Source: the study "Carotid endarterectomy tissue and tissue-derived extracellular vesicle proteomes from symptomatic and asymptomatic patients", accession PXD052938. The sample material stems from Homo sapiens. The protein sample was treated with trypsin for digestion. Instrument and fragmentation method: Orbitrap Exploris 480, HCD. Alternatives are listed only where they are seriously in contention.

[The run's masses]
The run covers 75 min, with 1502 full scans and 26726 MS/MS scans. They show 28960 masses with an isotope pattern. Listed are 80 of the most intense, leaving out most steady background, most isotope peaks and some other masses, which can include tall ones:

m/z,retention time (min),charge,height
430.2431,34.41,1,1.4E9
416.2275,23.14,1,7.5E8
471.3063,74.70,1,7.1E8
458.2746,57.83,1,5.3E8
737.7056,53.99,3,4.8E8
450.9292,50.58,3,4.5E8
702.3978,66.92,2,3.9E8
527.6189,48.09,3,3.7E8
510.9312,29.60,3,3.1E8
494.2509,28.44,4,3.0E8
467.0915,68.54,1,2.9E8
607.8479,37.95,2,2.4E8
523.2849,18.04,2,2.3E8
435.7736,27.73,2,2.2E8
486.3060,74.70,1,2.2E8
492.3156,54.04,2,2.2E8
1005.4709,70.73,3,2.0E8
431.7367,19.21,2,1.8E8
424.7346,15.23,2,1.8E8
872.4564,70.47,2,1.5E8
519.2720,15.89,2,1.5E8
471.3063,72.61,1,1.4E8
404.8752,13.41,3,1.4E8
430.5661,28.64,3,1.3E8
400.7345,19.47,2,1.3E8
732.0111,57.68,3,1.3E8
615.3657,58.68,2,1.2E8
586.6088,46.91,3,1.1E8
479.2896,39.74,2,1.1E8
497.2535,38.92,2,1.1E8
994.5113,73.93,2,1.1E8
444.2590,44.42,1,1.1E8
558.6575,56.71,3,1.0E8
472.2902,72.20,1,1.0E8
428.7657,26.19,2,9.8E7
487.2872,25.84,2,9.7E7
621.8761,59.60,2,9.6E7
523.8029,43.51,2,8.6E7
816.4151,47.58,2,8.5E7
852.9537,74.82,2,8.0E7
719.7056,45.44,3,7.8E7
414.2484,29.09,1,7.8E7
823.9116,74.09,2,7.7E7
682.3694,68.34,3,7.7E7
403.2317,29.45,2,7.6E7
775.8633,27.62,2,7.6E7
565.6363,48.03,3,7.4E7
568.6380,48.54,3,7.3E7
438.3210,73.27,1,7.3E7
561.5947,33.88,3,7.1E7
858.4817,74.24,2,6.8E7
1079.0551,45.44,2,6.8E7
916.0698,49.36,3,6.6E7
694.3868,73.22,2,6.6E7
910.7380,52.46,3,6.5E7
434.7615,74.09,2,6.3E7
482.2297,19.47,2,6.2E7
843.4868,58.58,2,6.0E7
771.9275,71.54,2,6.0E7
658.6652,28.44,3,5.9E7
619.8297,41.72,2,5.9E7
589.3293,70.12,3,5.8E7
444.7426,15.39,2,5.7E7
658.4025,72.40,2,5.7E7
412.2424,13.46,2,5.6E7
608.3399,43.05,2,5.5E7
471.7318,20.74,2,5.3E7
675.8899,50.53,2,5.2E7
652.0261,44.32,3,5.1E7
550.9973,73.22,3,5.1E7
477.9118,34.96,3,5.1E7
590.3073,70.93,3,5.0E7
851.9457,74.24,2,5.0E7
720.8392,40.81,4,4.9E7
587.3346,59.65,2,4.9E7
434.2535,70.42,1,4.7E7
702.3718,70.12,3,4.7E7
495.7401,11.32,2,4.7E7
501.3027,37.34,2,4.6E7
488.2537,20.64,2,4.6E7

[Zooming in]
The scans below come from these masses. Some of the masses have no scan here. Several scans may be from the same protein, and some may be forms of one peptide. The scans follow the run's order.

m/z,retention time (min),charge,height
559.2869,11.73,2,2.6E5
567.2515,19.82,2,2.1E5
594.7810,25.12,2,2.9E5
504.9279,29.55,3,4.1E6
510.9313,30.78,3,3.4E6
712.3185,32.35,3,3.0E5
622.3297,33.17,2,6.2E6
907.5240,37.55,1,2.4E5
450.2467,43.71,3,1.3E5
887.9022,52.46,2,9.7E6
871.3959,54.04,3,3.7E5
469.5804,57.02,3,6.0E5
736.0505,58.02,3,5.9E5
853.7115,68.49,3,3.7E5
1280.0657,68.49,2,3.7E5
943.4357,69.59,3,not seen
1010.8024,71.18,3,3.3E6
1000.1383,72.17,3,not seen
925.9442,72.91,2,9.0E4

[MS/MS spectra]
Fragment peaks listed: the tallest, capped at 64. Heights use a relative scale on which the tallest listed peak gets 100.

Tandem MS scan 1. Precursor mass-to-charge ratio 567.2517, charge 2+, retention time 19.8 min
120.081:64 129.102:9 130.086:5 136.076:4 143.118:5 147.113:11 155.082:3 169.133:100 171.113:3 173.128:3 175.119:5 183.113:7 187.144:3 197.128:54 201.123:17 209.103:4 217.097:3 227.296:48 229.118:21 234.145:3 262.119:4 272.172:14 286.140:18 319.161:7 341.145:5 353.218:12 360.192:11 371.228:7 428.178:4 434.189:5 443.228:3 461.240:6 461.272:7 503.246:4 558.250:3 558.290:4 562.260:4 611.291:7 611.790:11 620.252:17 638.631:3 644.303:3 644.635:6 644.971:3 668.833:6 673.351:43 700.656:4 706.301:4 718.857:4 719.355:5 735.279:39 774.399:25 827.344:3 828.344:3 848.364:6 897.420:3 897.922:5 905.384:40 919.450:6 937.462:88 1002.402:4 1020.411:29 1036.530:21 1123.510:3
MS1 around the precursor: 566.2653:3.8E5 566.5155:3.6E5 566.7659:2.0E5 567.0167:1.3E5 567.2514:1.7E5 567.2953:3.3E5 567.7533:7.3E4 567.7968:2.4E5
Proposed peptide: LDGLDGEDGDK, probability 0.99
From: Collagen alpha-3(VI) chain (COL6A3, P12111)
Matched peaks:
120.081 64 unassigned
129.102 9 y1-H2O
130.086 5 y1-NH3
136.076 4 unassigned
143.118 5 unassigned
147.113 11 y1
155.082 3 unassigned
169.133 100 unassigned
171.113 3 unassigned
173.128 3 unassigned
175.119 5 unassigned
183.113 7 unassigned
187.144 3 unassigned
197.128 54 unassigned
201.123 17 a2
209.103 4 unassigned
217.097 3 unassigned
227.296 48 unassigned
229.118 21 b2
234.145 3 unassigned
262.119 4 unassigned
272.172 14 unassigned
286.140 18 b3
319.161 7 y3
341.145 5 unassigned
353.218 12 unassigned
360.192 11 unassigned
371.228 7 unassigned
428.178 4 unassigned
434.189 5 y4
443.228 3 unassigned
461.240 6 unassigned
461.272 7 unassigned
503.246 4 unassigned
558.250 3 prec-H2O++
558.290 4 unassigned
562.260 4 unassigned
611.291 7 unassigned
611.790 11 unassigned
620.252 17 y6
638.631 3 unassigned
644.303 3 unassigned
644.635 6 unassigned
644.971 3 unassigned
668.833 6 unassigned
673.351 43 unassigned
700.656 4 unassigned
706.301 4 unassigned
718.857 4 unassigned
719.355 5 unassigned
735.279 39 y7
774.399 25 unassigned
827.344 3 unassigned
828.344 3 unassigned
848.364 6 y8
897.420 3 unassigned
897.922 5 unassigned
905.384 40 y9
919.450 6 unassigned
937.462 88 unassigned
1002.402 4 y10-H2O
1020.411 29 y10
1036.530 21 unassigned
1123.510 3 unassigned

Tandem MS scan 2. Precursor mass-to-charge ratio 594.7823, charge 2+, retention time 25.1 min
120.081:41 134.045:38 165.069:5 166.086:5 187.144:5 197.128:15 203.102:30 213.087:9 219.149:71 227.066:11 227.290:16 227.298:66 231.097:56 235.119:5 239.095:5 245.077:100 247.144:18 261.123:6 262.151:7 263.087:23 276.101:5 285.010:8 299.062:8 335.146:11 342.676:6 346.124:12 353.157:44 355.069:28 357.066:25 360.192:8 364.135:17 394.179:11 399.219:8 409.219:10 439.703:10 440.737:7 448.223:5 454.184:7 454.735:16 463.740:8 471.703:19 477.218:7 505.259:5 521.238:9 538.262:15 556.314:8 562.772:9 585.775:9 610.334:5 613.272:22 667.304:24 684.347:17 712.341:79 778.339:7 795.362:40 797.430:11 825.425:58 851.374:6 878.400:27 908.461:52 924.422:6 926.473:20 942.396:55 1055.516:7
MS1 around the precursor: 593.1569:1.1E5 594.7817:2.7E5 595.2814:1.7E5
Proposed peptide: SQHPYVLTED, probability 0.99
From: Collagen alpha-3(VI) chain (COL6A3, P12111)
Matched peaks:
120.081 41 unassigned
134.045 38 y1
165.069 5 unassigned
166.086 5 unassigned
187.144 5 unassigned
197.128 15 unassigned
203.102 30 int(TE-CO)
213.087 9 int(TE-H2O)
219.149 71 unassigned
227.066 11 unassigned
227.290 16 unassigned
227.298 66 unassigned
231.097 56 int(TE)
235.119 5 int(HP)
239.095 5 unassigned
245.077 100 y2-H2O
247.144 18 unassigned
261.123 6 int(PY)
262.151 7 unassigned
263.087 23 y2
276.101 5 unassigned
285.010 8 unassigned
299.062 8 unassigned
335.146 11 b3-H2O
342.676 6 unassigned
346.124 12 y3-H2O
353.157 44 b3
355.069 28 unassigned
357.066 25 unassigned
360.192 8 int(PYV)
364.135 17 y3
394.179 11 unassigned
399.219 8 unassigned
409.219 10 unassigned
439.703 10 unassigned
440.737 7 unassigned
448.223 5 unassigned
454.184 7 unassigned
454.735 16 b8-H2O++
463.740 8 b8++
471.703 19 unassigned
477.218 7 y4
505.259 5 unassigned
521.238 9 unassigned
538.262 15 unassigned
556.314 8 unassigned
562.772 9 unassigned
585.775 9 prec-H2O++
610.334 5 unassigned
613.272 22 b5
667.304 24 unassigned
684.347 17 a6
712.341 79 b6
778.339 7 unassigned
795.362 40 unassigned
797.430 11 a7
825.425 58 b7
851.374 6 unassigned
878.400 27 unassigned
908.461 52 b8-H2O
924.422 6 unassigned
926.473 20 b8
942.396 55 unassigned
1055.516 7 b9

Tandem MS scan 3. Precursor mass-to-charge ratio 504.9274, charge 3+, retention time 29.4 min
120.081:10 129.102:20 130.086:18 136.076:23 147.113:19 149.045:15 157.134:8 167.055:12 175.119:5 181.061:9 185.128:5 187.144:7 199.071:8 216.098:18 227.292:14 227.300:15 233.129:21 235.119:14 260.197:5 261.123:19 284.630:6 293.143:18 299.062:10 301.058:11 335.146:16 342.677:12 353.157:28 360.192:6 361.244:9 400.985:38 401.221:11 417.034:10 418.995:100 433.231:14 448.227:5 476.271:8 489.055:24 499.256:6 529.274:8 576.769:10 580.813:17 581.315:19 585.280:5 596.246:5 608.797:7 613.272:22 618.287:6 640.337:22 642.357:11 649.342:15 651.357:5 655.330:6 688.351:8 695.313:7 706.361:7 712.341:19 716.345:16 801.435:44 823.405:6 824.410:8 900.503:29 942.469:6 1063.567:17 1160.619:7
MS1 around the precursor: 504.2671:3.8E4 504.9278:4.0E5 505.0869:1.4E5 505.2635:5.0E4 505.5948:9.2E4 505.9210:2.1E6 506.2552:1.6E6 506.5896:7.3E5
Compared with scan 2, this peptide measures about 324.21 Da heavier. Shared peaks include that scan's b3, b5 and b6. Moved by the same mass: scan 2's y3 to 688.351 (y6 here), y4 to 801.435 (y7 here).
Proposed peptide: SQHPYVLT[-18.0106]EDTLK, probability 0.55; or SQHPYVLTE[-18.0106]DTLK, probability 0.25
From: Collagen alpha-3(VI) chain (COL6A3, P12111), if the peptide is right
Matched peaks, assuming the first:
120.081 10 unassigned
129.102 20 y1-H2O
130.086 18 y1-NH3
136.076 23 imm Y
147.113 19 y1
149.045 15 unassigned
157.134 8 unassigned
167.055 12 unassigned
175.119 5 unassigned
181.061 9 unassigned
185.128 5 unassigned
187.144 7 unassigned
199.071 8 b2-NH3
216.098 18 b2
227.292 14 unassigned
227.300 15 unassigned
233.129 21 int(PY-CO)
235.119 14 int(HP)
260.197 5 y2
261.123 19 int(PY)
284.630 6 unassigned
293.143 18 unassigned
299.062 10 unassigned
301.058 11 unassigned
335.146 16 b3-H2O
342.677 12 unassigned
353.157 28 b3
360.192 6 int(PYV)
361.244 9 y3
400.985 38 unassigned
401.221 11 y7++
417.034 10 unassigned
418.995 100 unassigned
433.231 14 y11+++
448.227 5 unassigned
476.271 8 y4
489.055 24 unassigned
499.256 6 prec-NH3+++
529.274 8 unassigned
576.769 10 b10++
580.813 17 y10++
581.315 19 y10++ isotope
585.280 5 a5
596.246 5 b5-NH3
608.797 7 unassigned
613.272 22 b5
618.287 6 b11-H2O++
640.337 22 y11-H2O++
642.357 11 unassigned
649.342 15 y11++
651.357 5 unassigned
655.330 6 unassigned
688.351 8 y6
695.313 7 b6-NH3
706.361 7 unassigned
712.341 19 b6
716.345 16 unassigned
801.435 44 y7
823.405 6 unassigned
824.410 8 unassigned
900.503 29 y8
942.469 6 unassigned
1063.567 17 y9
1160.619 7 y10

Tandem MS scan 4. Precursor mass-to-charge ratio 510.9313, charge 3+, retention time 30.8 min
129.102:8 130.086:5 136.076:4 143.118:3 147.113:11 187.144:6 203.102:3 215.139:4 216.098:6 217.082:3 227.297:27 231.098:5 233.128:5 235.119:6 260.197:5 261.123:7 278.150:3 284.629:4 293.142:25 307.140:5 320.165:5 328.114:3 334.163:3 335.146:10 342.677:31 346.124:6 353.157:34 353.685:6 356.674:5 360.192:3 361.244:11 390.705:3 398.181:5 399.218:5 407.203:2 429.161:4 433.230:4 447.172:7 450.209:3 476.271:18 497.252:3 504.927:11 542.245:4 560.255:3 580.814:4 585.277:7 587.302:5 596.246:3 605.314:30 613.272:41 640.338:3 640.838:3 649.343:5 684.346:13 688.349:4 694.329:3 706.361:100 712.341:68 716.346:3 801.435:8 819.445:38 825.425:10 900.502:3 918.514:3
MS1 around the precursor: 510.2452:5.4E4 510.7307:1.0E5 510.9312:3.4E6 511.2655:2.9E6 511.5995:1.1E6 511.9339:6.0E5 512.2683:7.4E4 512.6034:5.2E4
Against scan 2, this peptide measures about 342.22 Da heavier. Shared peaks include scan 2's b3, b5, b6 and b7. Moved by the same mass: scan 2's y1 to 476.271 (y4 here), y2 to 605.314 (y5 here), y3 to 706.361 (y6 here), y4 to 819.445 (y7 here).
Proposed peptide: SQHPYVLTEDTLK, probability 0.99
From: Collagen alpha-3(VI) chain (COL6A3, P12111)
Matched peaks:
129.102 8 y1-H2O
130.086 5 y1-NH3
136.076 4 imm Y
143.118 3 unassigned
147.113 11 y1
187.144 6 int(LT-CO)
203.102 3 int(TE-CO)
215.139 4 int(LT)
216.098 6 b2
217.082 3 int(DT)
227.297 27 unassigned
231.098 5 int(TE)
233.128 5 int(PY-CO)
235.119 6 int(HP)
260.197 5 y2
261.123 7 int(PY)
278.150 3 unassigned
284.629 4 unassigned
293.142 25 unassigned
307.140 5 b5++
320.165 5 unassigned
328.114 3 int(TED-H2O)
334.163 3 unassigned
335.146 10 b3-H2O
342.677 31 unassigned
346.124 6 int(TED)
353.157 34 b3
353.685 6 y6++
356.674 5 b6++
360.192 3 int(PYV)
361.244 11 y3
390.705 3 unassigned
398.181 5 int(HPY)
399.218 5 unassigned
407.203 2 unassigned
429.161 4 unassigned
433.230 4 unassigned
447.172 7 int(TEDT)
450.209 3 b4
476.271 18 y4
497.252 3 int(HPYV)
504.927 11 prec-H2O+++
542.245 4 unassigned
560.255 3 unassigned
580.814 4 y10-H2O++
585.277 7 a5
587.302 5 y5-H2O
596.246 3 b5-NH3
605.314 30 y5
613.272 41 b5
640.338 3 unassigned
640.838 3 unassigned
649.343 5 y11-H2O++
684.346 13 a6
688.349 4 y6-H2O
694.329 3 b6-H2O
706.361 100 y6
712.341 68 b6
716.346 3 unassigned
801.435 8 y7-H2O
819.445 38 y7
825.425 10 b7
900.502 3 y8-H2O
918.514 3 y8

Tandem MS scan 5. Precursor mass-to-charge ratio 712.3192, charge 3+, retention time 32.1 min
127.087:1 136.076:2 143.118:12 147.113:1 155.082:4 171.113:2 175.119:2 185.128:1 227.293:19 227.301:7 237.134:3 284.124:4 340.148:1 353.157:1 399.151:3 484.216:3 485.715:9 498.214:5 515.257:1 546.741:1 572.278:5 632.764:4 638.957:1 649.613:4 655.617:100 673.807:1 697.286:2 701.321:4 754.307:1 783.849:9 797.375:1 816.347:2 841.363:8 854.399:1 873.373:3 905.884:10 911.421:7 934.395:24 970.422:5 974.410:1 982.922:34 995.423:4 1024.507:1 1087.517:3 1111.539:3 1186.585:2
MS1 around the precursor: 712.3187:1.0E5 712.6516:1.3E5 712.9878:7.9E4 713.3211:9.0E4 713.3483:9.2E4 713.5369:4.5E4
Proposed peptide: GIPGEDGYRGYPGDEGGPGER, probability 0.99
From: Collagen alpha-3(VI) chain (COL6A3, P12111)
Matched peaks:
127.087 1 int(PG-CO)
136.076 2 imm Y
143.118 12 a2
147.113 1 unassigned
155.082 4 int(PG)
171.113 2 b2
175.119 2 y1
185.128 1 unassigned
227.293 19 unassigned
227.301 7 unassigned
237.134 3 unassigned
284.124 4 int(PGE)
340.148 1 unassigned
353.157 1 unassigned
399.151 3 int(PGED)
484.216 3 unassigned
485.715 9 y10++
498.214 5 unassigned
515.257 1 y5
546.741 1 unassigned
572.278 5 y6
632.764 4 unassigned
638.957 1 unassigned
649.613 4 unassigned
655.617 100 y19+++
673.807 1 y13++
697.286 2 unassigned
701.321 4 y7
754.307 1 unassigned
783.849 9 y15++
797.375 1 unassigned
816.347 2 y8
841.363 8 y16++
854.399 1 unassigned
873.373 3 y9
905.884 10 y17++
911.421 7 unassigned
934.395 24 y18++
970.422 5 y10
974.410 1 y19-NH3++
982.922 34 y19++
995.423 4 unassigned
1024.507 1 unassigned
1087.517 3 unassigned
1111.539 3 unassigned
1186.585 2 unassigned
Further peaks fit a co-eluting peptide: IAESLGGSGYSVER (2+), giving b2 185.128, y7 797.375, y8 854.399, y9 911.421, y10 1024.507, y11 1111.539

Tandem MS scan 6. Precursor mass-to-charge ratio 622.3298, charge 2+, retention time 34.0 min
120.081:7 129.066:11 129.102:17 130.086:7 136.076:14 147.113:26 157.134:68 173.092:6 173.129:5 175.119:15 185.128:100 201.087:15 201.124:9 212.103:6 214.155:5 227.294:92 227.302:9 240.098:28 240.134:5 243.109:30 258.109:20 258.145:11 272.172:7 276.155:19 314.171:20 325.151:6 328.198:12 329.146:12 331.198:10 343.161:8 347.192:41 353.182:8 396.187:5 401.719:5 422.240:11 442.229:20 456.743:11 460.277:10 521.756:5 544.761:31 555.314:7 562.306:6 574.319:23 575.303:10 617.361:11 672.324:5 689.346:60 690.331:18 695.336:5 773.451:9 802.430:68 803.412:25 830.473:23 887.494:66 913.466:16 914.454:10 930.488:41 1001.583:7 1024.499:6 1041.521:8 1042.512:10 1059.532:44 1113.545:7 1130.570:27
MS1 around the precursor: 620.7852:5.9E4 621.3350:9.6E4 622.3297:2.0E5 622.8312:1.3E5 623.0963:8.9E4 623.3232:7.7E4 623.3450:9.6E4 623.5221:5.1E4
Proposed peptide: LAEQLDNIAEK, probability 0.99
From: Collagen alpha-3(VI) chain (COL6A3, P12111)
Matched peaks:
120.081 7 unassigned
129.066 11 unassigned
129.102 17 y1-H2O
130.086 7 y1-NH3
136.076 14 unassigned
147.113 26 y1
157.134 68 a2
173.092 6 int(AE-CO)
173.129 5 unassigned
175.119 15 unassigned
185.128 100 b2
201.087 15 int(AE)
201.124 9 unassigned
212.103 6 unassigned
214.155 5 unassigned
227.294 92 unassigned
227.302 9 unassigned
240.098 28 int(EQ-H2O)
240.134 5 unassigned
243.109 30 unassigned
258.109 20 int(EQ)
258.145 11 y2-H2O
272.172 7 unassigned
276.155 19 y2
314.171 20 b3
325.151 6 unassigned
328.198 12 unassigned
329.146 12 int(AEQ)
331.198 10 unassigned
343.161 8 int(LDN)
347.192 41 y3
353.182 8 unassigned
396.187 5 unassigned
401.719 5 y7++
422.240 11 unassigned
442.229 20 b4
456.743 11 y8-H2O++
460.277 10 y4
521.756 5 y9-NH3++
544.761 31 unassigned
555.314 7 b5
562.306 6 unassigned
574.319 23 y5
575.303 10 unassigned
617.361 11 unassigned
672.324 5 y6-NH3
689.346 60 y6
690.331 18 unassigned
695.336 5 unassigned
773.451 9 unassigned
802.430 68 y7
803.412 25 unassigned
830.473 23 unassigned
887.494 66 unassigned
913.466 16 y8-NH3
914.454 10 unassigned
930.488 41 y8
1001.583 7 unassigned
1024.499 6 unassigned
1041.521 8 y9-H2O
1042.512 10 y9-NH3
1059.532 44 y9
1113.545 7 y10-NH3
1130.570 27 y10

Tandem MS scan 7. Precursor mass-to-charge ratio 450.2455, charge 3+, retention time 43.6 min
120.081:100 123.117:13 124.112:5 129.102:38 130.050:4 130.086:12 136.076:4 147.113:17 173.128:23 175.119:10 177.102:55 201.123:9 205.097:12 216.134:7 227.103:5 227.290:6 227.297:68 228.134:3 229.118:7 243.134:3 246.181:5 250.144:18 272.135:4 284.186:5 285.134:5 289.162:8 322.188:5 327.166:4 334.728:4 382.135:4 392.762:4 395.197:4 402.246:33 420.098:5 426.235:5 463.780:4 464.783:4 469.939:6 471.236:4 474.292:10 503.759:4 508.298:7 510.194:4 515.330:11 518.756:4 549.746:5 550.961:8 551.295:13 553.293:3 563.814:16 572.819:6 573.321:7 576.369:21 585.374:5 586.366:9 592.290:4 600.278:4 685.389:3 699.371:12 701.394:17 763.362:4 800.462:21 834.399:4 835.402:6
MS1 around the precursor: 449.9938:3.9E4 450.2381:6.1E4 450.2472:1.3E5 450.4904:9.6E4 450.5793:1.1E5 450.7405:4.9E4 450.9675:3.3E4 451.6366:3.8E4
Proposed peptide: GFESKVDAILNR, probability 0.99
From: Collagen alpha-3(VI) chain (COL6A3, P12111)
Matched peaks:
120.081 100 imm F
123.117 13 unassigned
124.112 5 unassigned
129.102 38 unassigned
130.050 4 unassigned
130.086 12 unassigned
136.076 4 unassigned
147.113 17 unassigned
173.128 23 unassigned
175.119 10 y1
177.102 55 a2
201.123 9 unassigned
205.097 12 b2
216.134 7 int(SK)
227.103 5 unassigned
227.290 6 unassigned
227.297 68 unassigned
228.134 3 int(LN)
229.118 7 unassigned
243.134 3 unassigned
246.181 5 unassigned
250.144 18 unassigned
272.135 4 y2-NH3
284.186 5 unassigned
285.134 5 unassigned
289.162 8 y2
322.188 5 unassigned
327.166 4 unassigned
334.728 4 unassigned
382.135 4 unassigned
392.762 4 unassigned
395.197 4 unassigned
402.246 33 y3
420.098 5 unassigned
426.235 5 unassigned
463.780 4 unassigned
464.783 4 y8++
469.939 6 unassigned
471.236 4 unassigned
474.292 10 unassigned
503.759 4 unassigned
508.298 7 y9++
510.194 4 unassigned
515.330 11 y4
518.756 4 unassigned
549.746 5 unassigned
550.961 8 unassigned
551.295 13 unassigned
553.293 3 unassigned
563.814 16 y10-H2O++
572.819 6 y10++
573.321 7 y10++ isotope
576.369 21 unassigned
585.374 5 unassigned
586.366 9 y5
592.290 4 unassigned
600.278 4 unassigned
685.389 3 unassigned
699.371 12 unassigned
701.394 17 y6
763.362 4 b7
800.462 21 y7
834.399 4 b8
835.402 6 unassigned

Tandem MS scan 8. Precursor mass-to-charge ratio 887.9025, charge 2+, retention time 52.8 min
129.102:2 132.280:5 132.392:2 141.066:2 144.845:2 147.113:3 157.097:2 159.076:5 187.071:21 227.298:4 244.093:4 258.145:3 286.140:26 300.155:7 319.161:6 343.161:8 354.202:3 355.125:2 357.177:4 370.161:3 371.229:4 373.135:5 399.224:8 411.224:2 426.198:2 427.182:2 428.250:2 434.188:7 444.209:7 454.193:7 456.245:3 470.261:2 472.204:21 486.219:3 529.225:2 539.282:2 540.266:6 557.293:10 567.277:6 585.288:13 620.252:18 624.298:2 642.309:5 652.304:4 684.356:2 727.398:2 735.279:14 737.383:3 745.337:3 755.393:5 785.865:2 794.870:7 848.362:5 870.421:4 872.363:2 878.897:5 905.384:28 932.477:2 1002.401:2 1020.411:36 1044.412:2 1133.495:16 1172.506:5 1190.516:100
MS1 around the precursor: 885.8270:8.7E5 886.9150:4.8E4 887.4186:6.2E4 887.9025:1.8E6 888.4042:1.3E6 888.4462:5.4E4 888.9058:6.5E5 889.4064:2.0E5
Compared with scan 1, the neutral mass is about 641.30 Da heavier. Recurring here: that scan's y1, y3, y4, y6, y7, y8, y9 and y10. Moved by the same mass: scan 1's b2 to 870.421 (b9 here).
Proposed peptide: GEVGEIGLDGLDGEDGDK, probability 0.99
From: Collagen alpha-3(VI) chain (COL6A3, P12111)
Matched peaks:
129.102 2 y1-H2O
132.280 5 unassigned
132.392 2 unassigned
141.066 2 unassigned
144.845 2 unassigned
147.113 3 y1
157.097 2 int(VG)
159.076 5 a2
187.071 21 b2
227.298 4 unassigned
244.093 4 unassigned
258.145 3 a3
286.140 26 b3
300.155 7 int(GEI)
319.161 6 y3
343.161 8 b4
354.202 3 unassigned
355.125 2 unassigned
357.177 4 int(GEIG)
370.161 3 unassigned
371.229 4 unassigned
373.135 5 unassigned
399.224 8 int(VGEI)
411.224 2 unassigned
426.198 2 unassigned
427.182 2 unassigned
428.250 2 unassigned
434.188 7 y4
444.209 7 a5
454.193 7 b5-H2O
456.245 3 unassigned
470.261 2 unassigned
472.204 21 b5
486.219 3 unassigned
529.225 2 unassigned
539.282 2 unassigned
540.266 6 unassigned
557.293 10 a6
567.277 6 b6-H2O
585.288 13 b6
620.252 18 y6
624.298 2 b7-H2O
642.309 5 b7
652.304 4 y13++
684.356 2 unassigned
727.398 2 a8
735.279 14 y7
737.383 3 b8-H2O
745.337 3 y15++
755.393 5 b8
785.865 2 y16-H2O++
794.870 7 y16++
848.362 5 y8
870.421 4 b9
872.363 2 unassigned
878.897 5 prec-H2O++
905.384 28 y9
932.477 2 unassigned
1002.401 2 y10-H2O
1020.411 36 y10
1044.412 2 unassigned
1133.495 16 y11
1172.506 5 y12-H2O
1190.516 100 y12

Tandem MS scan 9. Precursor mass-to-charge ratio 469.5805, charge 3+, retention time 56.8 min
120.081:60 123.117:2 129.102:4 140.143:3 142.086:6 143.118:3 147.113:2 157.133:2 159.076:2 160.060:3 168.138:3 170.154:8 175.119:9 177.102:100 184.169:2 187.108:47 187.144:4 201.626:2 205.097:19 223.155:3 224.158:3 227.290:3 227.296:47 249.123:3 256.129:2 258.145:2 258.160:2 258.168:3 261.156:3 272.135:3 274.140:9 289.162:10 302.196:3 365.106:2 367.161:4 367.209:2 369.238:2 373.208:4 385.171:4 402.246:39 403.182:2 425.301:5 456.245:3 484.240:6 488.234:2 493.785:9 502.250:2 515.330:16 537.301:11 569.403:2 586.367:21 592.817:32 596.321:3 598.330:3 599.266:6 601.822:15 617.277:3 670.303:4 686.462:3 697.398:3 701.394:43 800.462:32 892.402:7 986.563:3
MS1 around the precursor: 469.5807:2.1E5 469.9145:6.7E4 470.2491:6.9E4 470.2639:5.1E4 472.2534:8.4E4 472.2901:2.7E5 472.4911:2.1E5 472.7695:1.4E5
Against scan 7, this peptide measures about 58.01 Da heavier. The peaks in common include scan 7's b2, y1, y2, y3, y4, y5, y6 and y7. Shifted by that mass, divided by the ion's charge: that scan's b8 to 892.402, y8++ to 493.785, y9++ to 537.301, y10++ to 601.822.
Proposed peptide: GFESK[+58.0055]VDAILNR, probability 0.75
From: Collagen alpha-3(VI) chain (COL6A3, P12111), if the peptide is right
Matched peaks:
120.081 60 imm F
123.117 2 unassigned
129.102 4 unassigned
140.143 3 unassigned
142.086 6 unassigned
143.118 3 unassigned
147.113 2 unassigned
157.133 2 unassigned
159.076 2 unassigned
160.060 3 unassigned
168.138 3 unassigned
170.154 8 unassigned
175.119 9 y1
177.102 100 a2
184.169 2 unassigned
187.108 47 unassigned
187.144 4 unassigned
201.626 2 y3++
205.097 19 b2
223.155 3 unassigned
224.158 3 unassigned
227.290 3 unassigned
227.296 47 unassigned
249.123 3 unassigned
256.129 2 int(SK[+58.0055]-H2O)
258.145 2 unassigned
258.160 2 unassigned
258.168 3 y4++
261.156 3 unassigned
272.135 3 y2-NH3
274.140 9 int(SK[+58.0055])
289.162 10 y2
302.196 3 unassigned
365.106 2 unassigned
367.161 4 unassigned
367.209 2 unassigned
369.238 2 unassigned
373.208 4 int(SK[+58.0055]V)
385.171 4 int(ESK[+58.0055]-H2O)
402.246 39 y3
403.182 2 int(ESK[+58.0055])
425.301 5 unassigned
456.245 3 unassigned
484.240 6 unassigned
488.234 2 int(SK[+58.0055]VD)
493.785 9 y8++
502.250 2 int(ESK[+58.0055]V)
515.330 16 y4
537.301 11 y9++
569.403 2 unassigned
586.367 21 y5
592.817 32 y10-H2O++
596.321 3 unassigned
598.330 3 unassigned
599.266 6 unassigned
601.822 15 y10++
617.277 3 unassigned
670.303 4 unassigned
686.462 3 unassigned
697.398 3 unassigned
701.394 43 y6
800.462 32 y7
892.402 7 b8
986.563 3 y8

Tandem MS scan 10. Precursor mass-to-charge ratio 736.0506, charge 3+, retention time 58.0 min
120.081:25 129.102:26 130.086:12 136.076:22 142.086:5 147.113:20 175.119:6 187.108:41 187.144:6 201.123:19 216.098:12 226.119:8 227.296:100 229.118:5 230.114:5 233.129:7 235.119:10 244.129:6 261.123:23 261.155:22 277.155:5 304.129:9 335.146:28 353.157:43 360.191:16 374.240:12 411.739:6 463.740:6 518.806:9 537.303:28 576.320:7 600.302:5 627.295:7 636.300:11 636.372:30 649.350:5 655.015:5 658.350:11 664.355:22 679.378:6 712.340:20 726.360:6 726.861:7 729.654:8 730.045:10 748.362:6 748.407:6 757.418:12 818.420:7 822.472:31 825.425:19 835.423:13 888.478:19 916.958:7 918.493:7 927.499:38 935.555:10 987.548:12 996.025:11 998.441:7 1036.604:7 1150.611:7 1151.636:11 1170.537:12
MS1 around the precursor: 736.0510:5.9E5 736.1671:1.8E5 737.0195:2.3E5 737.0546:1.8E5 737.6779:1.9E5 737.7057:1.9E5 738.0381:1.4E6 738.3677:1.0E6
Against scan 4, the neutral mass is about 675.36 Da heavier. Recurring here: scan 4's b2, b3, b6, b7 and y1. Shifted by that mass: scan 4's y2 to 935.555 (y7 here), y3 to 1036.604 (y8 here), y4 to 1151.636 (y9 here).
Proposed peptide: SQHPYVLTEDTLK[+58.0055]VYLNK, probability 0.75
From: Collagen alpha-3(VI) chain (COL6A3, P12111), if the peptide is right
Matched peaks:
120.081 25 unassigned
129.102 26 y1-H2O
130.086 12 y1-NH3
136.076 22 imm Y
142.086 5 unassigned
147.113 20 y1
175.119 6 unassigned
187.108 41 unassigned
187.144 6 unassigned
201.123 19 unassigned
216.098 12 b2
226.119 8 unassigned
227.296 100 unassigned
229.118 5 unassigned
230.114 5 unassigned
233.129 7 int(PY-CO)
235.119 10 int(HP)
244.129 6 y2-NH3
261.123 23 int(PY)
261.155 22 y2
277.155 5 int(YL)
304.129 9 unassigned
335.146 28 b3-H2O
353.157 43 b3
360.191 16 int(PYV)
374.240 12 y3
411.739 6 y6++
463.740 6 b8++
518.806 9 y8++
537.303 28 y4
576.320 7 y9++
600.302 5 unassigned
627.295 7 b11-H2O++
636.300 11 b11++
636.372 30 y5
649.350 5 unassigned
655.015 5 unassigned
658.350 11 unassigned
664.355 22 y16+++
679.378 6 unassigned
712.340 20 b6
726.360 6 unassigned
726.861 7 unassigned
729.654 8 unassigned
730.045 10 prec-H2O+++
748.362 6 unassigned
748.407 6 unassigned
757.418 12 unassigned
818.420 7 unassigned
822.472 31 y6
825.425 19 b7
835.423 13 b14++
888.478 19 unassigned
916.958 7 b15++
918.493 7 y15-H2O++
927.499 38 y15++
935.555 10 y7
987.548 12 unassigned
996.025 11 y16++
998.441 7 unassigned
1036.604 7 y8
1150.611 7 unassigned
1151.636 11 y9
1170.537 12 b10

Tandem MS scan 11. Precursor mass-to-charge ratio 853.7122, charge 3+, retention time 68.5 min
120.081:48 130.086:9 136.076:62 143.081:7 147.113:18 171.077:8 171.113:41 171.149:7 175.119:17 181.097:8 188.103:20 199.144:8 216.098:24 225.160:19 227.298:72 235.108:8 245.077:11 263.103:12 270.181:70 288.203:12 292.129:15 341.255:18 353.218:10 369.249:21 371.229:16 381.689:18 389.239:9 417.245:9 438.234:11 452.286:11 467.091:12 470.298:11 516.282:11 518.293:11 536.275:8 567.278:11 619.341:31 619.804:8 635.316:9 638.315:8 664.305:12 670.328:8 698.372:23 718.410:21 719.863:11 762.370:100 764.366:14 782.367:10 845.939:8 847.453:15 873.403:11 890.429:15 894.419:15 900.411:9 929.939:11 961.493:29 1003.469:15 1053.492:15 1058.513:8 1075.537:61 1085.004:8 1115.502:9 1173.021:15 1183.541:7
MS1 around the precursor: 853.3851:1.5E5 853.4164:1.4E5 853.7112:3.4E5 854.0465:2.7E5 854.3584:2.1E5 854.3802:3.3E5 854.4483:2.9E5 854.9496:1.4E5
Proposed peptide: NTPSGPVEAFDFDEYQPEM[+15.9949]LEK, probability 0.90
From: Collagen alpha-3(VI) chain (COL6A3, P12111)
Matched peaks:
120.081 48 imm F
130.086 9 y1-NH3
136.076 62 imm Y
143.081 7 unassigned
147.113 18 y1
171.077 8 unassigned
171.113 41 unassigned
171.149 7 unassigned
175.119 17 unassigned
181.097 8 unassigned
188.103 20 a2
199.144 8 unassigned
216.098 24 b2
225.160 19 unassigned
227.298 72 unassigned
235.108 8 unassigned
245.077 11 unassigned
263.103 12 unassigned
270.181 70 unassigned
288.203 12 unassigned
292.129 15 unassigned
341.255 18 unassigned
353.218 10 unassigned
369.249 21 unassigned
371.229 16 y3-H2O
381.689 18 y6++
389.239 9 y3
417.245 9 unassigned
438.234 11 int(PSGPV)
452.286 11 unassigned
467.091 12 unassigned
470.298 11 unassigned
516.282 11 unassigned
518.293 11 unassigned
536.275 8 y4
567.278 11 int(PSGPVE)
619.341 31 unassigned
619.804 8 unassigned
635.316 9 b7-H2O
638.315 8 unassigned
664.305 12 unassigned
670.328 8 unassigned
698.372 23 y6-CH4SO
718.410 21 unassigned
719.863 11 unassigned
762.370 100 y6
764.366 14 unassigned
782.367 10 b8
845.939 8 unassigned
847.453 15 unassigned
873.403 11 y7-NH3
890.429 15 y7
894.419 15 unassigned
900.411 9 unassigned
929.939 11 unassigned
961.493 29 unassigned
1003.469 15 unassigned
1053.492 15 y8
1058.513 8 unassigned
1075.537 61 unassigned
1085.004 8 unassigned
1115.502 9 b11
1173.021 15 unassigned
1183.541 7 unassigned

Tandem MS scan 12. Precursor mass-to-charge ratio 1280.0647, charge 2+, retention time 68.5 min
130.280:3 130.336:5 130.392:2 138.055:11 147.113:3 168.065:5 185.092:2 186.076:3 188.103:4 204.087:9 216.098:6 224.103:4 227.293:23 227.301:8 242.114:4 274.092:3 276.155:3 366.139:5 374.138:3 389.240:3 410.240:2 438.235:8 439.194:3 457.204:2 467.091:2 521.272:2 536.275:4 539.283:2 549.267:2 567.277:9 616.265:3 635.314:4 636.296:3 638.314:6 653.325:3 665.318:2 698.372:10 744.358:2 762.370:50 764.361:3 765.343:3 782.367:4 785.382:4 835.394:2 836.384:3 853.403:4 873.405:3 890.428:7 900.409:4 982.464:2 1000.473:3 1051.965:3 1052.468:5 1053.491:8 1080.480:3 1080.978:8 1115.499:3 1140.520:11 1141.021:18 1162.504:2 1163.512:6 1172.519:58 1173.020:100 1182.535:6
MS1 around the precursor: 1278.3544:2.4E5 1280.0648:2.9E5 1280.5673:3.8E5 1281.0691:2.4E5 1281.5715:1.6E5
Same neutral mass as scan 11, at another charge and at about the same time. Recurring here: that scan's b8, b11, y1, y3, y4, y6, y7 and y8.
Proposed peptide: NTPSGPVEAFDFDEYQPEM[+15.9949]LEK, probability 0.99
From: Collagen alpha-3(VI) chain (COL6A3, P12111)
Matched peaks:
130.280 3 unassigned
130.336 5 unassigned
130.392 2 unassigned
138.055 11 unassigned
147.113 3 y1
168.065 5 unassigned
185.092 2 int(PS)
186.076 3 unassigned
188.103 4 a2
204.087 9 unassigned
216.098 6 b2
224.103 4 int(PSG-H2O)
227.293 23 unassigned
227.301 8 unassigned
242.114 4 int(PSG)
274.092 3 unassigned
276.155 3 y2
366.139 5 unassigned
374.138 3 int(PEM[+15.9949])
389.240 3 y3
410.240 2 unassigned
438.235 8 int(PSGPV)
439.194 3 b5-H2O
457.204 2 b5
467.091 2 unassigned
521.272 2 unassigned
536.275 4 y4
539.283 2 unassigned
549.267 2 unassigned
567.277 9 int(PSGPVE)
616.265 3 int(PEM[+15.9949]LE)
635.314 4 b7-H2O
636.296 3 b7-NH3
638.314 6 unassigned
653.325 3 b7
665.318 2 y5
698.372 10 y6-CH4SO
744.358 2 y6-H2O
762.370 50 y6
764.361 3 b8-H2O
765.343 3 b8-NH3
782.367 4 b8
785.382 4 unassigned
835.394 2 b9-H2O
836.384 3 b9-NH3
853.403 4 b9
873.405 3 y7-NH3
890.428 7 y7
900.409 4 unassigned
982.464 2 b10-H2O
1000.473 3 b10
1051.965 3 y17++
1052.468 5 y17++ isotope
1053.491 8 y8
1080.480 3 y18++
1080.978 8 y18++ isotope
1115.499 3 b11
1140.520 11 y20-CH4SO++
1141.021 18 y20-CH4SO++ isotope
1162.504 2 unassigned
1163.512 6 y20-H2O++
1172.519 58 y20++
1173.020 100 y20++ isotope
1182.535 6 y9

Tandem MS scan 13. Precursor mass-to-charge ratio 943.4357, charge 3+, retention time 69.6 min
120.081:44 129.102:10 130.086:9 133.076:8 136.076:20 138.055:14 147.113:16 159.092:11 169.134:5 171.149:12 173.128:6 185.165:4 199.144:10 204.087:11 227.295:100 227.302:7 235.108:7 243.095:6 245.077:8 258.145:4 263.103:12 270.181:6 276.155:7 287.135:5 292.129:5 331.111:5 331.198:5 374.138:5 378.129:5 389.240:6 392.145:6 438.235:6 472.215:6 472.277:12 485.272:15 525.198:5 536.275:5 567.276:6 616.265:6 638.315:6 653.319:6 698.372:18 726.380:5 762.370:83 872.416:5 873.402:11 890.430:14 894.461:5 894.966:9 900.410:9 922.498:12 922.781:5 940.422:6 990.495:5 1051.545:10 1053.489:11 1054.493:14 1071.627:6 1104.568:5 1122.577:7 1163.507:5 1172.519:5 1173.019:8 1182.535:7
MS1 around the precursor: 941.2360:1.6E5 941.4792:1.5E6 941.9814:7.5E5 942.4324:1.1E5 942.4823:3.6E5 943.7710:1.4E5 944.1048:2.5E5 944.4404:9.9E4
Relative to scan 12, this peptide measures about 269.17 Da heavier. Shared peaks include that scan's y2, y3, y4, y6, y7, y8, y9 and y20++. Moved by the same mass: that scan's b2 to 485.272 (b5 here), b5 to 726.380 (b8 here), b7 to 922.498 (b10 here), b8 to 1051.545 (b11 here), b9 to 1122.577 (b12 here).
Proposed peptide: VVANTPSGPVEAFDFDEYQPEM[+15.9949]LEK, probability 0.98
From: Collagen alpha-3(VI) chain (COL6A3, P12111)
Matched peaks:
120.081 44 imm F
129.102 10 y1-H2O
130.086 9 y1-NH3
133.076 8 unassigned
136.076 20 imm Y
138.055 14 unassigned
147.113 16 y1
159.092 11 unassigned
169.134 5 unassigned
171.149 12 a2
173.128 6 unassigned
185.165 4 unassigned
199.144 10 b2
204.087 11 unassigned
227.295 100 unassigned
227.302 7 unassigned
235.108 7 int(FD-CO)
243.095 6 unassigned
245.077 8 int(DE)
258.145 4 y2-H2O
263.103 12 int(FD)
270.181 6 b3
276.155 7 y2
287.135 5 int(ANT)
292.129 5 int(YQ)
331.111 5 unassigned
331.198 5 unassigned
374.138 5 int(PEM[+15.9949])
378.129 5 int(DFD)
389.240 6 y3
392.145 6 int(FDE)
438.235 6 int(PSGPV)
472.215 6 unassigned
472.277 12 y4-CH4SO
485.272 15 b5
525.198 5 int(FDFD)
536.275 5 y4
567.276 6 int(PSGPVE)
616.265 6 int(PEM[+15.9949]LE)
638.315 6 unassigned
653.319 6 unassigned
698.372 18 y6-CH4SO
726.380 5 b8
762.370 83 y6
872.416 5 y7-H2O
873.402 11 y7-NH3
890.430 14 y7
894.461 5 unassigned
894.966 9 unassigned
900.410 9 unassigned
922.498 12 b10
922.781 5 unassigned
940.422 6 unassigned
990.495 5 unassigned
1051.545 10 b11
1053.489 11 y8
1054.493 14 y8 isotope
1071.627 6 unassigned
1104.568 5 b12-H2O
1122.577 7 b12
1163.507 5 y20-H2O++
1172.519 5 y20++
1173.019 8 y20++ isotope
1182.535 7 y9

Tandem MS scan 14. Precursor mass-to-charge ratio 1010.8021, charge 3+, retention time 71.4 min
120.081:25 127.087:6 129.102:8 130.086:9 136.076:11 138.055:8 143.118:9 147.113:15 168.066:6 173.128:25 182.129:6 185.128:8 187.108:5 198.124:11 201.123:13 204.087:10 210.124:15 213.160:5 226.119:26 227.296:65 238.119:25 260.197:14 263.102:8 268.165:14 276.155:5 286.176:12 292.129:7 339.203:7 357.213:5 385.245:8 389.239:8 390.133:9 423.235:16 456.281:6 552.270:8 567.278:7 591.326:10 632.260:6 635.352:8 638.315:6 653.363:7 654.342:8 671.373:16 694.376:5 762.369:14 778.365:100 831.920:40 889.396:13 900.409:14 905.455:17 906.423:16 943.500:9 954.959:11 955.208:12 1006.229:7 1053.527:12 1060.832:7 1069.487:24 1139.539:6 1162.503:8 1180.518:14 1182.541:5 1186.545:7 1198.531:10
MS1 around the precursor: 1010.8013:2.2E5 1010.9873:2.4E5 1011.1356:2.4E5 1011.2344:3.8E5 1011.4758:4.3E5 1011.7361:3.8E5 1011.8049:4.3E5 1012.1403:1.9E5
Proposed peptide: VSVVANTPSGPVEAFDFDEYQP[+15.9949]EM[+15.9949]LEK, probability 0.40
From: Collagen alpha-3(VI) chain (COL6A3, P12111), if the peptide is right
Matched peaks:
120.081 25 imm F
127.087 6 unassigned
129.102 8 y1-H2O
130.086 9 y1-NH3
136.076 11 imm Y
138.055 8 unassigned
143.118 9 unassigned
147.113 15 y1
168.066 6 unassigned
173.128 25 unassigned
182.129 6 unassigned
185.128 8 unassigned
187.108 5 b2
198.124 11 unassigned
201.123 13 unassigned
204.087 10 unassigned
210.124 15 unassigned
213.160 5 unassigned
226.119 26 unassigned
227.296 65 unassigned
238.119 25 unassigned
260.197 14 unassigned
263.102 8 unassigned
268.165 14 b3-H2O
276.155 5 y2
286.176 12 b3
292.129 7 unassigned
339.203 7 unassigned
357.213 5 int(SVVA)
385.245 8 b4
389.239 8 y3
390.133 9 int(P[+15.9949]EM[+15.9949])
423.235 16 unassigned
456.281 6 b5
552.270 8 unassigned
567.278 7 int(PSGPVE)
591.326 10 unassigned
632.260 6 int(P[+15.9949]EM[+15.9949]LE)
635.352 8 unassigned
638.315 6 unassigned
653.363 7 b7-H2O
654.342 8 b7-NH3
671.373 16 b7
694.376 5 unassigned
762.369 14 unassigned
778.365 100 y6
831.920 40 unassigned
889.396 13 y7-NH3
900.409 14 unassigned
905.455 17 unassigned
906.423 16 y7
943.500 9 unassigned
954.959 11 unassigned
955.208 12 unassigned
1006.229 7 unassigned
1053.527 12 unassigned
1060.832 7 unassigned
1069.487 24 y8
1139.539 6 unassigned
1162.503 8 unassigned
1180.518 14 y20++
1182.541 5 unassigned
1186.545 7 unassigned
1198.531 10 y9

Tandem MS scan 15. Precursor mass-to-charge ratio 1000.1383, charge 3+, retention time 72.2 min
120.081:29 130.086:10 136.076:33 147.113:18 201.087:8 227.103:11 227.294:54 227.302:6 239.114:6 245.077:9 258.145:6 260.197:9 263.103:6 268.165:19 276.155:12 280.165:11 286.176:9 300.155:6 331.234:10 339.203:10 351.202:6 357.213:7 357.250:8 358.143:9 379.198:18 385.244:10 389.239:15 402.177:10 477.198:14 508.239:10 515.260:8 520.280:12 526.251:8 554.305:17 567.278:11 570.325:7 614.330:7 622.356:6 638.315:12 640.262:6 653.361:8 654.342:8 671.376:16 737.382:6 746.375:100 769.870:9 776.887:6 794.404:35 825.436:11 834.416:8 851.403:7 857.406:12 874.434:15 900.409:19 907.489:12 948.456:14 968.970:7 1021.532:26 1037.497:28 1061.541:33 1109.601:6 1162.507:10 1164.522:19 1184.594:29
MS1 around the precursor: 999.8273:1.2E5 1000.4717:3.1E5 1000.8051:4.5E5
Relative to scan 13, the neutral mass is about 170.11 Da heavier. Recurring here: scan 13's y1, y2 and y3.
Proposed peptide: VSVVANTPSGPVEAFDFDEYQPEMLEK, probability 0.90
From: Collagen alpha-3(VI) chain (COL6A3, P12111)
Matched peaks:
120.081 29 imm F
130.086 10 y1-NH3
136.076 33 imm Y
147.113 18 y1
201.087 8 int(EA)
227.103 11 int(PE)
227.294 54 unassigned
227.302 6 unassigned
239.114 6 unassigned
245.077 9 int(DE)
258.145 6 y2-H2O
260.197 9 unassigned
263.103 6 int(FD)
268.165 19 b3-H2O
276.155 12 y2
280.165 11 unassigned
286.176 9 b3
300.155 6 int(VEA)
331.234 10 unassigned
339.203 10 unassigned
351.202 6 unassigned
357.213 7 int(SVVA)
357.250 8 a4
358.143 9 int(PEM)
379.198 18 unassigned
385.244 10 b4
389.239 15 y3
402.177 10 unassigned
477.198 14 unassigned
508.239 10 unassigned
515.260 8 unassigned
520.280 12 y4
526.251 8 unassigned
554.305 17 unassigned
567.278 11 int(PSGPVE)
570.325 7 b6
614.330 7 unassigned
622.356 6 unassigned
638.315 12 unassigned
640.262 6 unassigned
653.361 8 b7-H2O
654.342 8 b7-NH3
671.376 16 b7
737.382 6 unassigned
746.375 100 y6
769.870 9 unassigned
776.887 6 unassigned
794.404 35 unassigned
825.436 11 unassigned
834.416 8 unassigned
851.403 7 unassigned
857.406 12 y7-NH3
874.434 15 y7
900.409 19 unassigned
907.489 12 unassigned
948.456 14 unassigned
968.970 7 unassigned
1021.532 26 unassigned
1037.497 28 y8
1061.541 33 unassigned
1109.601 6 unassigned
1162.507 10 unassigned
1164.522 19 y20++
1184.594 29 unassigned
Further peaks fit a co-eluting peptide: THYIVGYNLPSYEYLYNLGDQYALK (3+), giving b2 239.114, y2 260.197, y3 331.234, b3 402.177, b4 515.260, b5 614.330, y5 622.356, y6 737.382, y7 794.404, b7 834.416, y8 907.489, b8 948.456, y9 1021.532, b9 1061.541, y10 1184.594

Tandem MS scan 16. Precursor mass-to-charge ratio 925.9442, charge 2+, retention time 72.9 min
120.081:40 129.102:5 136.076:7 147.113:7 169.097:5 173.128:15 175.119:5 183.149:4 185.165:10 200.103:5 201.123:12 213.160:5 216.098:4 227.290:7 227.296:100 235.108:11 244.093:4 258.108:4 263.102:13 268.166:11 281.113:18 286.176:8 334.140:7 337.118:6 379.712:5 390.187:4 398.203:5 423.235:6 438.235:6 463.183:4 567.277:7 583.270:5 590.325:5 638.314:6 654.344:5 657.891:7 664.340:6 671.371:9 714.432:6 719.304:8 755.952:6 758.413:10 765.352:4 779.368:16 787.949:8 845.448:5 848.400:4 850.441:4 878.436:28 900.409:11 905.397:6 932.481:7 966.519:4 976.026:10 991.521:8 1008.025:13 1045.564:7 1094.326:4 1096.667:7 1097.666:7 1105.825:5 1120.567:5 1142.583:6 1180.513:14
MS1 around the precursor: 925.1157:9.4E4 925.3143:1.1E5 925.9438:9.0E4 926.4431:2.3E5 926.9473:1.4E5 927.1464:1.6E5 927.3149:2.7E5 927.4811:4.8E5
Proposed peptide: VSVVANTPSGPVEAFDFD, probability 0.60
From: Collagen alpha-3(VI) chain (COL6A3, P12111), if the peptide is right
Matched peaks:
120.081 40 imm F
129.102 5 unassigned
136.076 7 unassigned
147.113 7 unassigned
169.097 5 b2-H2O
173.128 15 unassigned
175.119 5 unassigned
183.149 4 unassigned
185.165 10 unassigned
200.103 5 unassigned
201.123 12 unassigned
213.160 5 unassigned
216.098 4 unassigned
227.290 7 unassigned
227.296 100 unassigned
235.108 11 unassigned
244.093 4 unassigned
258.108 4 unassigned
263.102 13 y2-H2O
268.166 11 b3-H2O
281.113 18 y2
286.176 8 b3
334.140 7 int(AFD)
337.118 6 unassigned
379.712 5 unassigned
390.187 4 unassigned
398.203 5 unassigned
423.235 6 unassigned
438.235 6 int(PSGPV)
463.183 4 int(EAFD)
567.277 7 int(PSGPVE)
583.270 5 unassigned
590.325 5 unassigned
638.314 6 unassigned
654.344 5 b7-NH3
657.891 7 unassigned
664.340 6 unassigned
671.371 9 b7
714.432 6 unassigned
719.304 8 unassigned
755.952 6 unassigned
758.413 10 unassigned
765.352 4 unassigned
779.368 16 unassigned
787.949 8 unassigned
845.448 5 unassigned
848.400 4 unassigned
850.441 4 unassigned
878.436 28 unassigned
900.409 11 unassigned
905.397 6 unassigned
932.481 7 unassigned
966.519 4 unassigned
976.026 10 unassigned
991.521 8 b11-H2O
1008.025 13 unassigned
1045.564 7 unassigned
1094.326 4 unassigned
1096.667 7 unassigned
1097.666 7 unassigned
1105.825 5 unassigned
1120.567 5 unassigned
1142.583 6 unassigned
1180.513 14 y11

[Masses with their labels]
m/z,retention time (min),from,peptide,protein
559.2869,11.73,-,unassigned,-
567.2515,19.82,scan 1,LDGLDGEDGDK,COL6A3
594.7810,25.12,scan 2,SQHPYVLTED,COL6A3
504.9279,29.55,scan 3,SQHPYVLT[-18.0106]EDTLK (uncertain),"COL6A3, if the peptide is right"
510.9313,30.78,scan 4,SQHPYVLTEDTLK,COL6A3
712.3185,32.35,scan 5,GIPGEDGYRGYPGDEGGPGER,COL6A3
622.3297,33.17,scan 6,LAEQLDNIAEK,COL6A3
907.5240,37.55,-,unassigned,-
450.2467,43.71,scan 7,GFESKVDAILNR,COL6A3
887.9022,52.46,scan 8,GEVGEIGLDGLDGEDGDK,COL6A3
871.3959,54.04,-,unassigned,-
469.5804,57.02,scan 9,GFESK[+58.0055]VDAILNR (uncertain),"COL6A3, if the peptide is right"
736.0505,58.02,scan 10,SQHPYVLTEDTLK[+58.0055]VYLNK (uncertain),"COL6A3, if the peptide is right"
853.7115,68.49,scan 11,NTPSGPVEAFDFDEYQPEM[+15.9949]LEK,COL6A3
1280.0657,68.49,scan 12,NTPSGPVEAFDFDEYQPEM[+15.9949]LEK,COL6A3
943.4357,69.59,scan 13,VVANTPSGPVEAFDFDEYQPEM[+15.9949]LEK,COL6A3
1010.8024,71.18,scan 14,VSVVANTPSGPVEAFDFDEYQP[+15.9949]EM[+15.9949]LEK (only a guess),"COL6A3, if the peptide is right"
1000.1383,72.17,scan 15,VSVVANTPSGPVEAFDFDEYQPEMLEK,COL6A3
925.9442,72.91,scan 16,VSVVANTPSGPVEAFDFD (uncertain),"COL6A3, if the peptide is right"

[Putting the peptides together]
- Scans 1, 2, 4, 5, 6, 7, 8, 11, 12, 13 and 15: 10 peptides of Collagen alpha-3(VI) chain (COL6A3, P12111). These scans cover residues 1857-1868, 1887-1913, 1919-1931, 2017-2027, 2053-2073 and 2104-2121 of its 3177 residues. Scans 3, 9, 10, 14 and 16 may belong here too.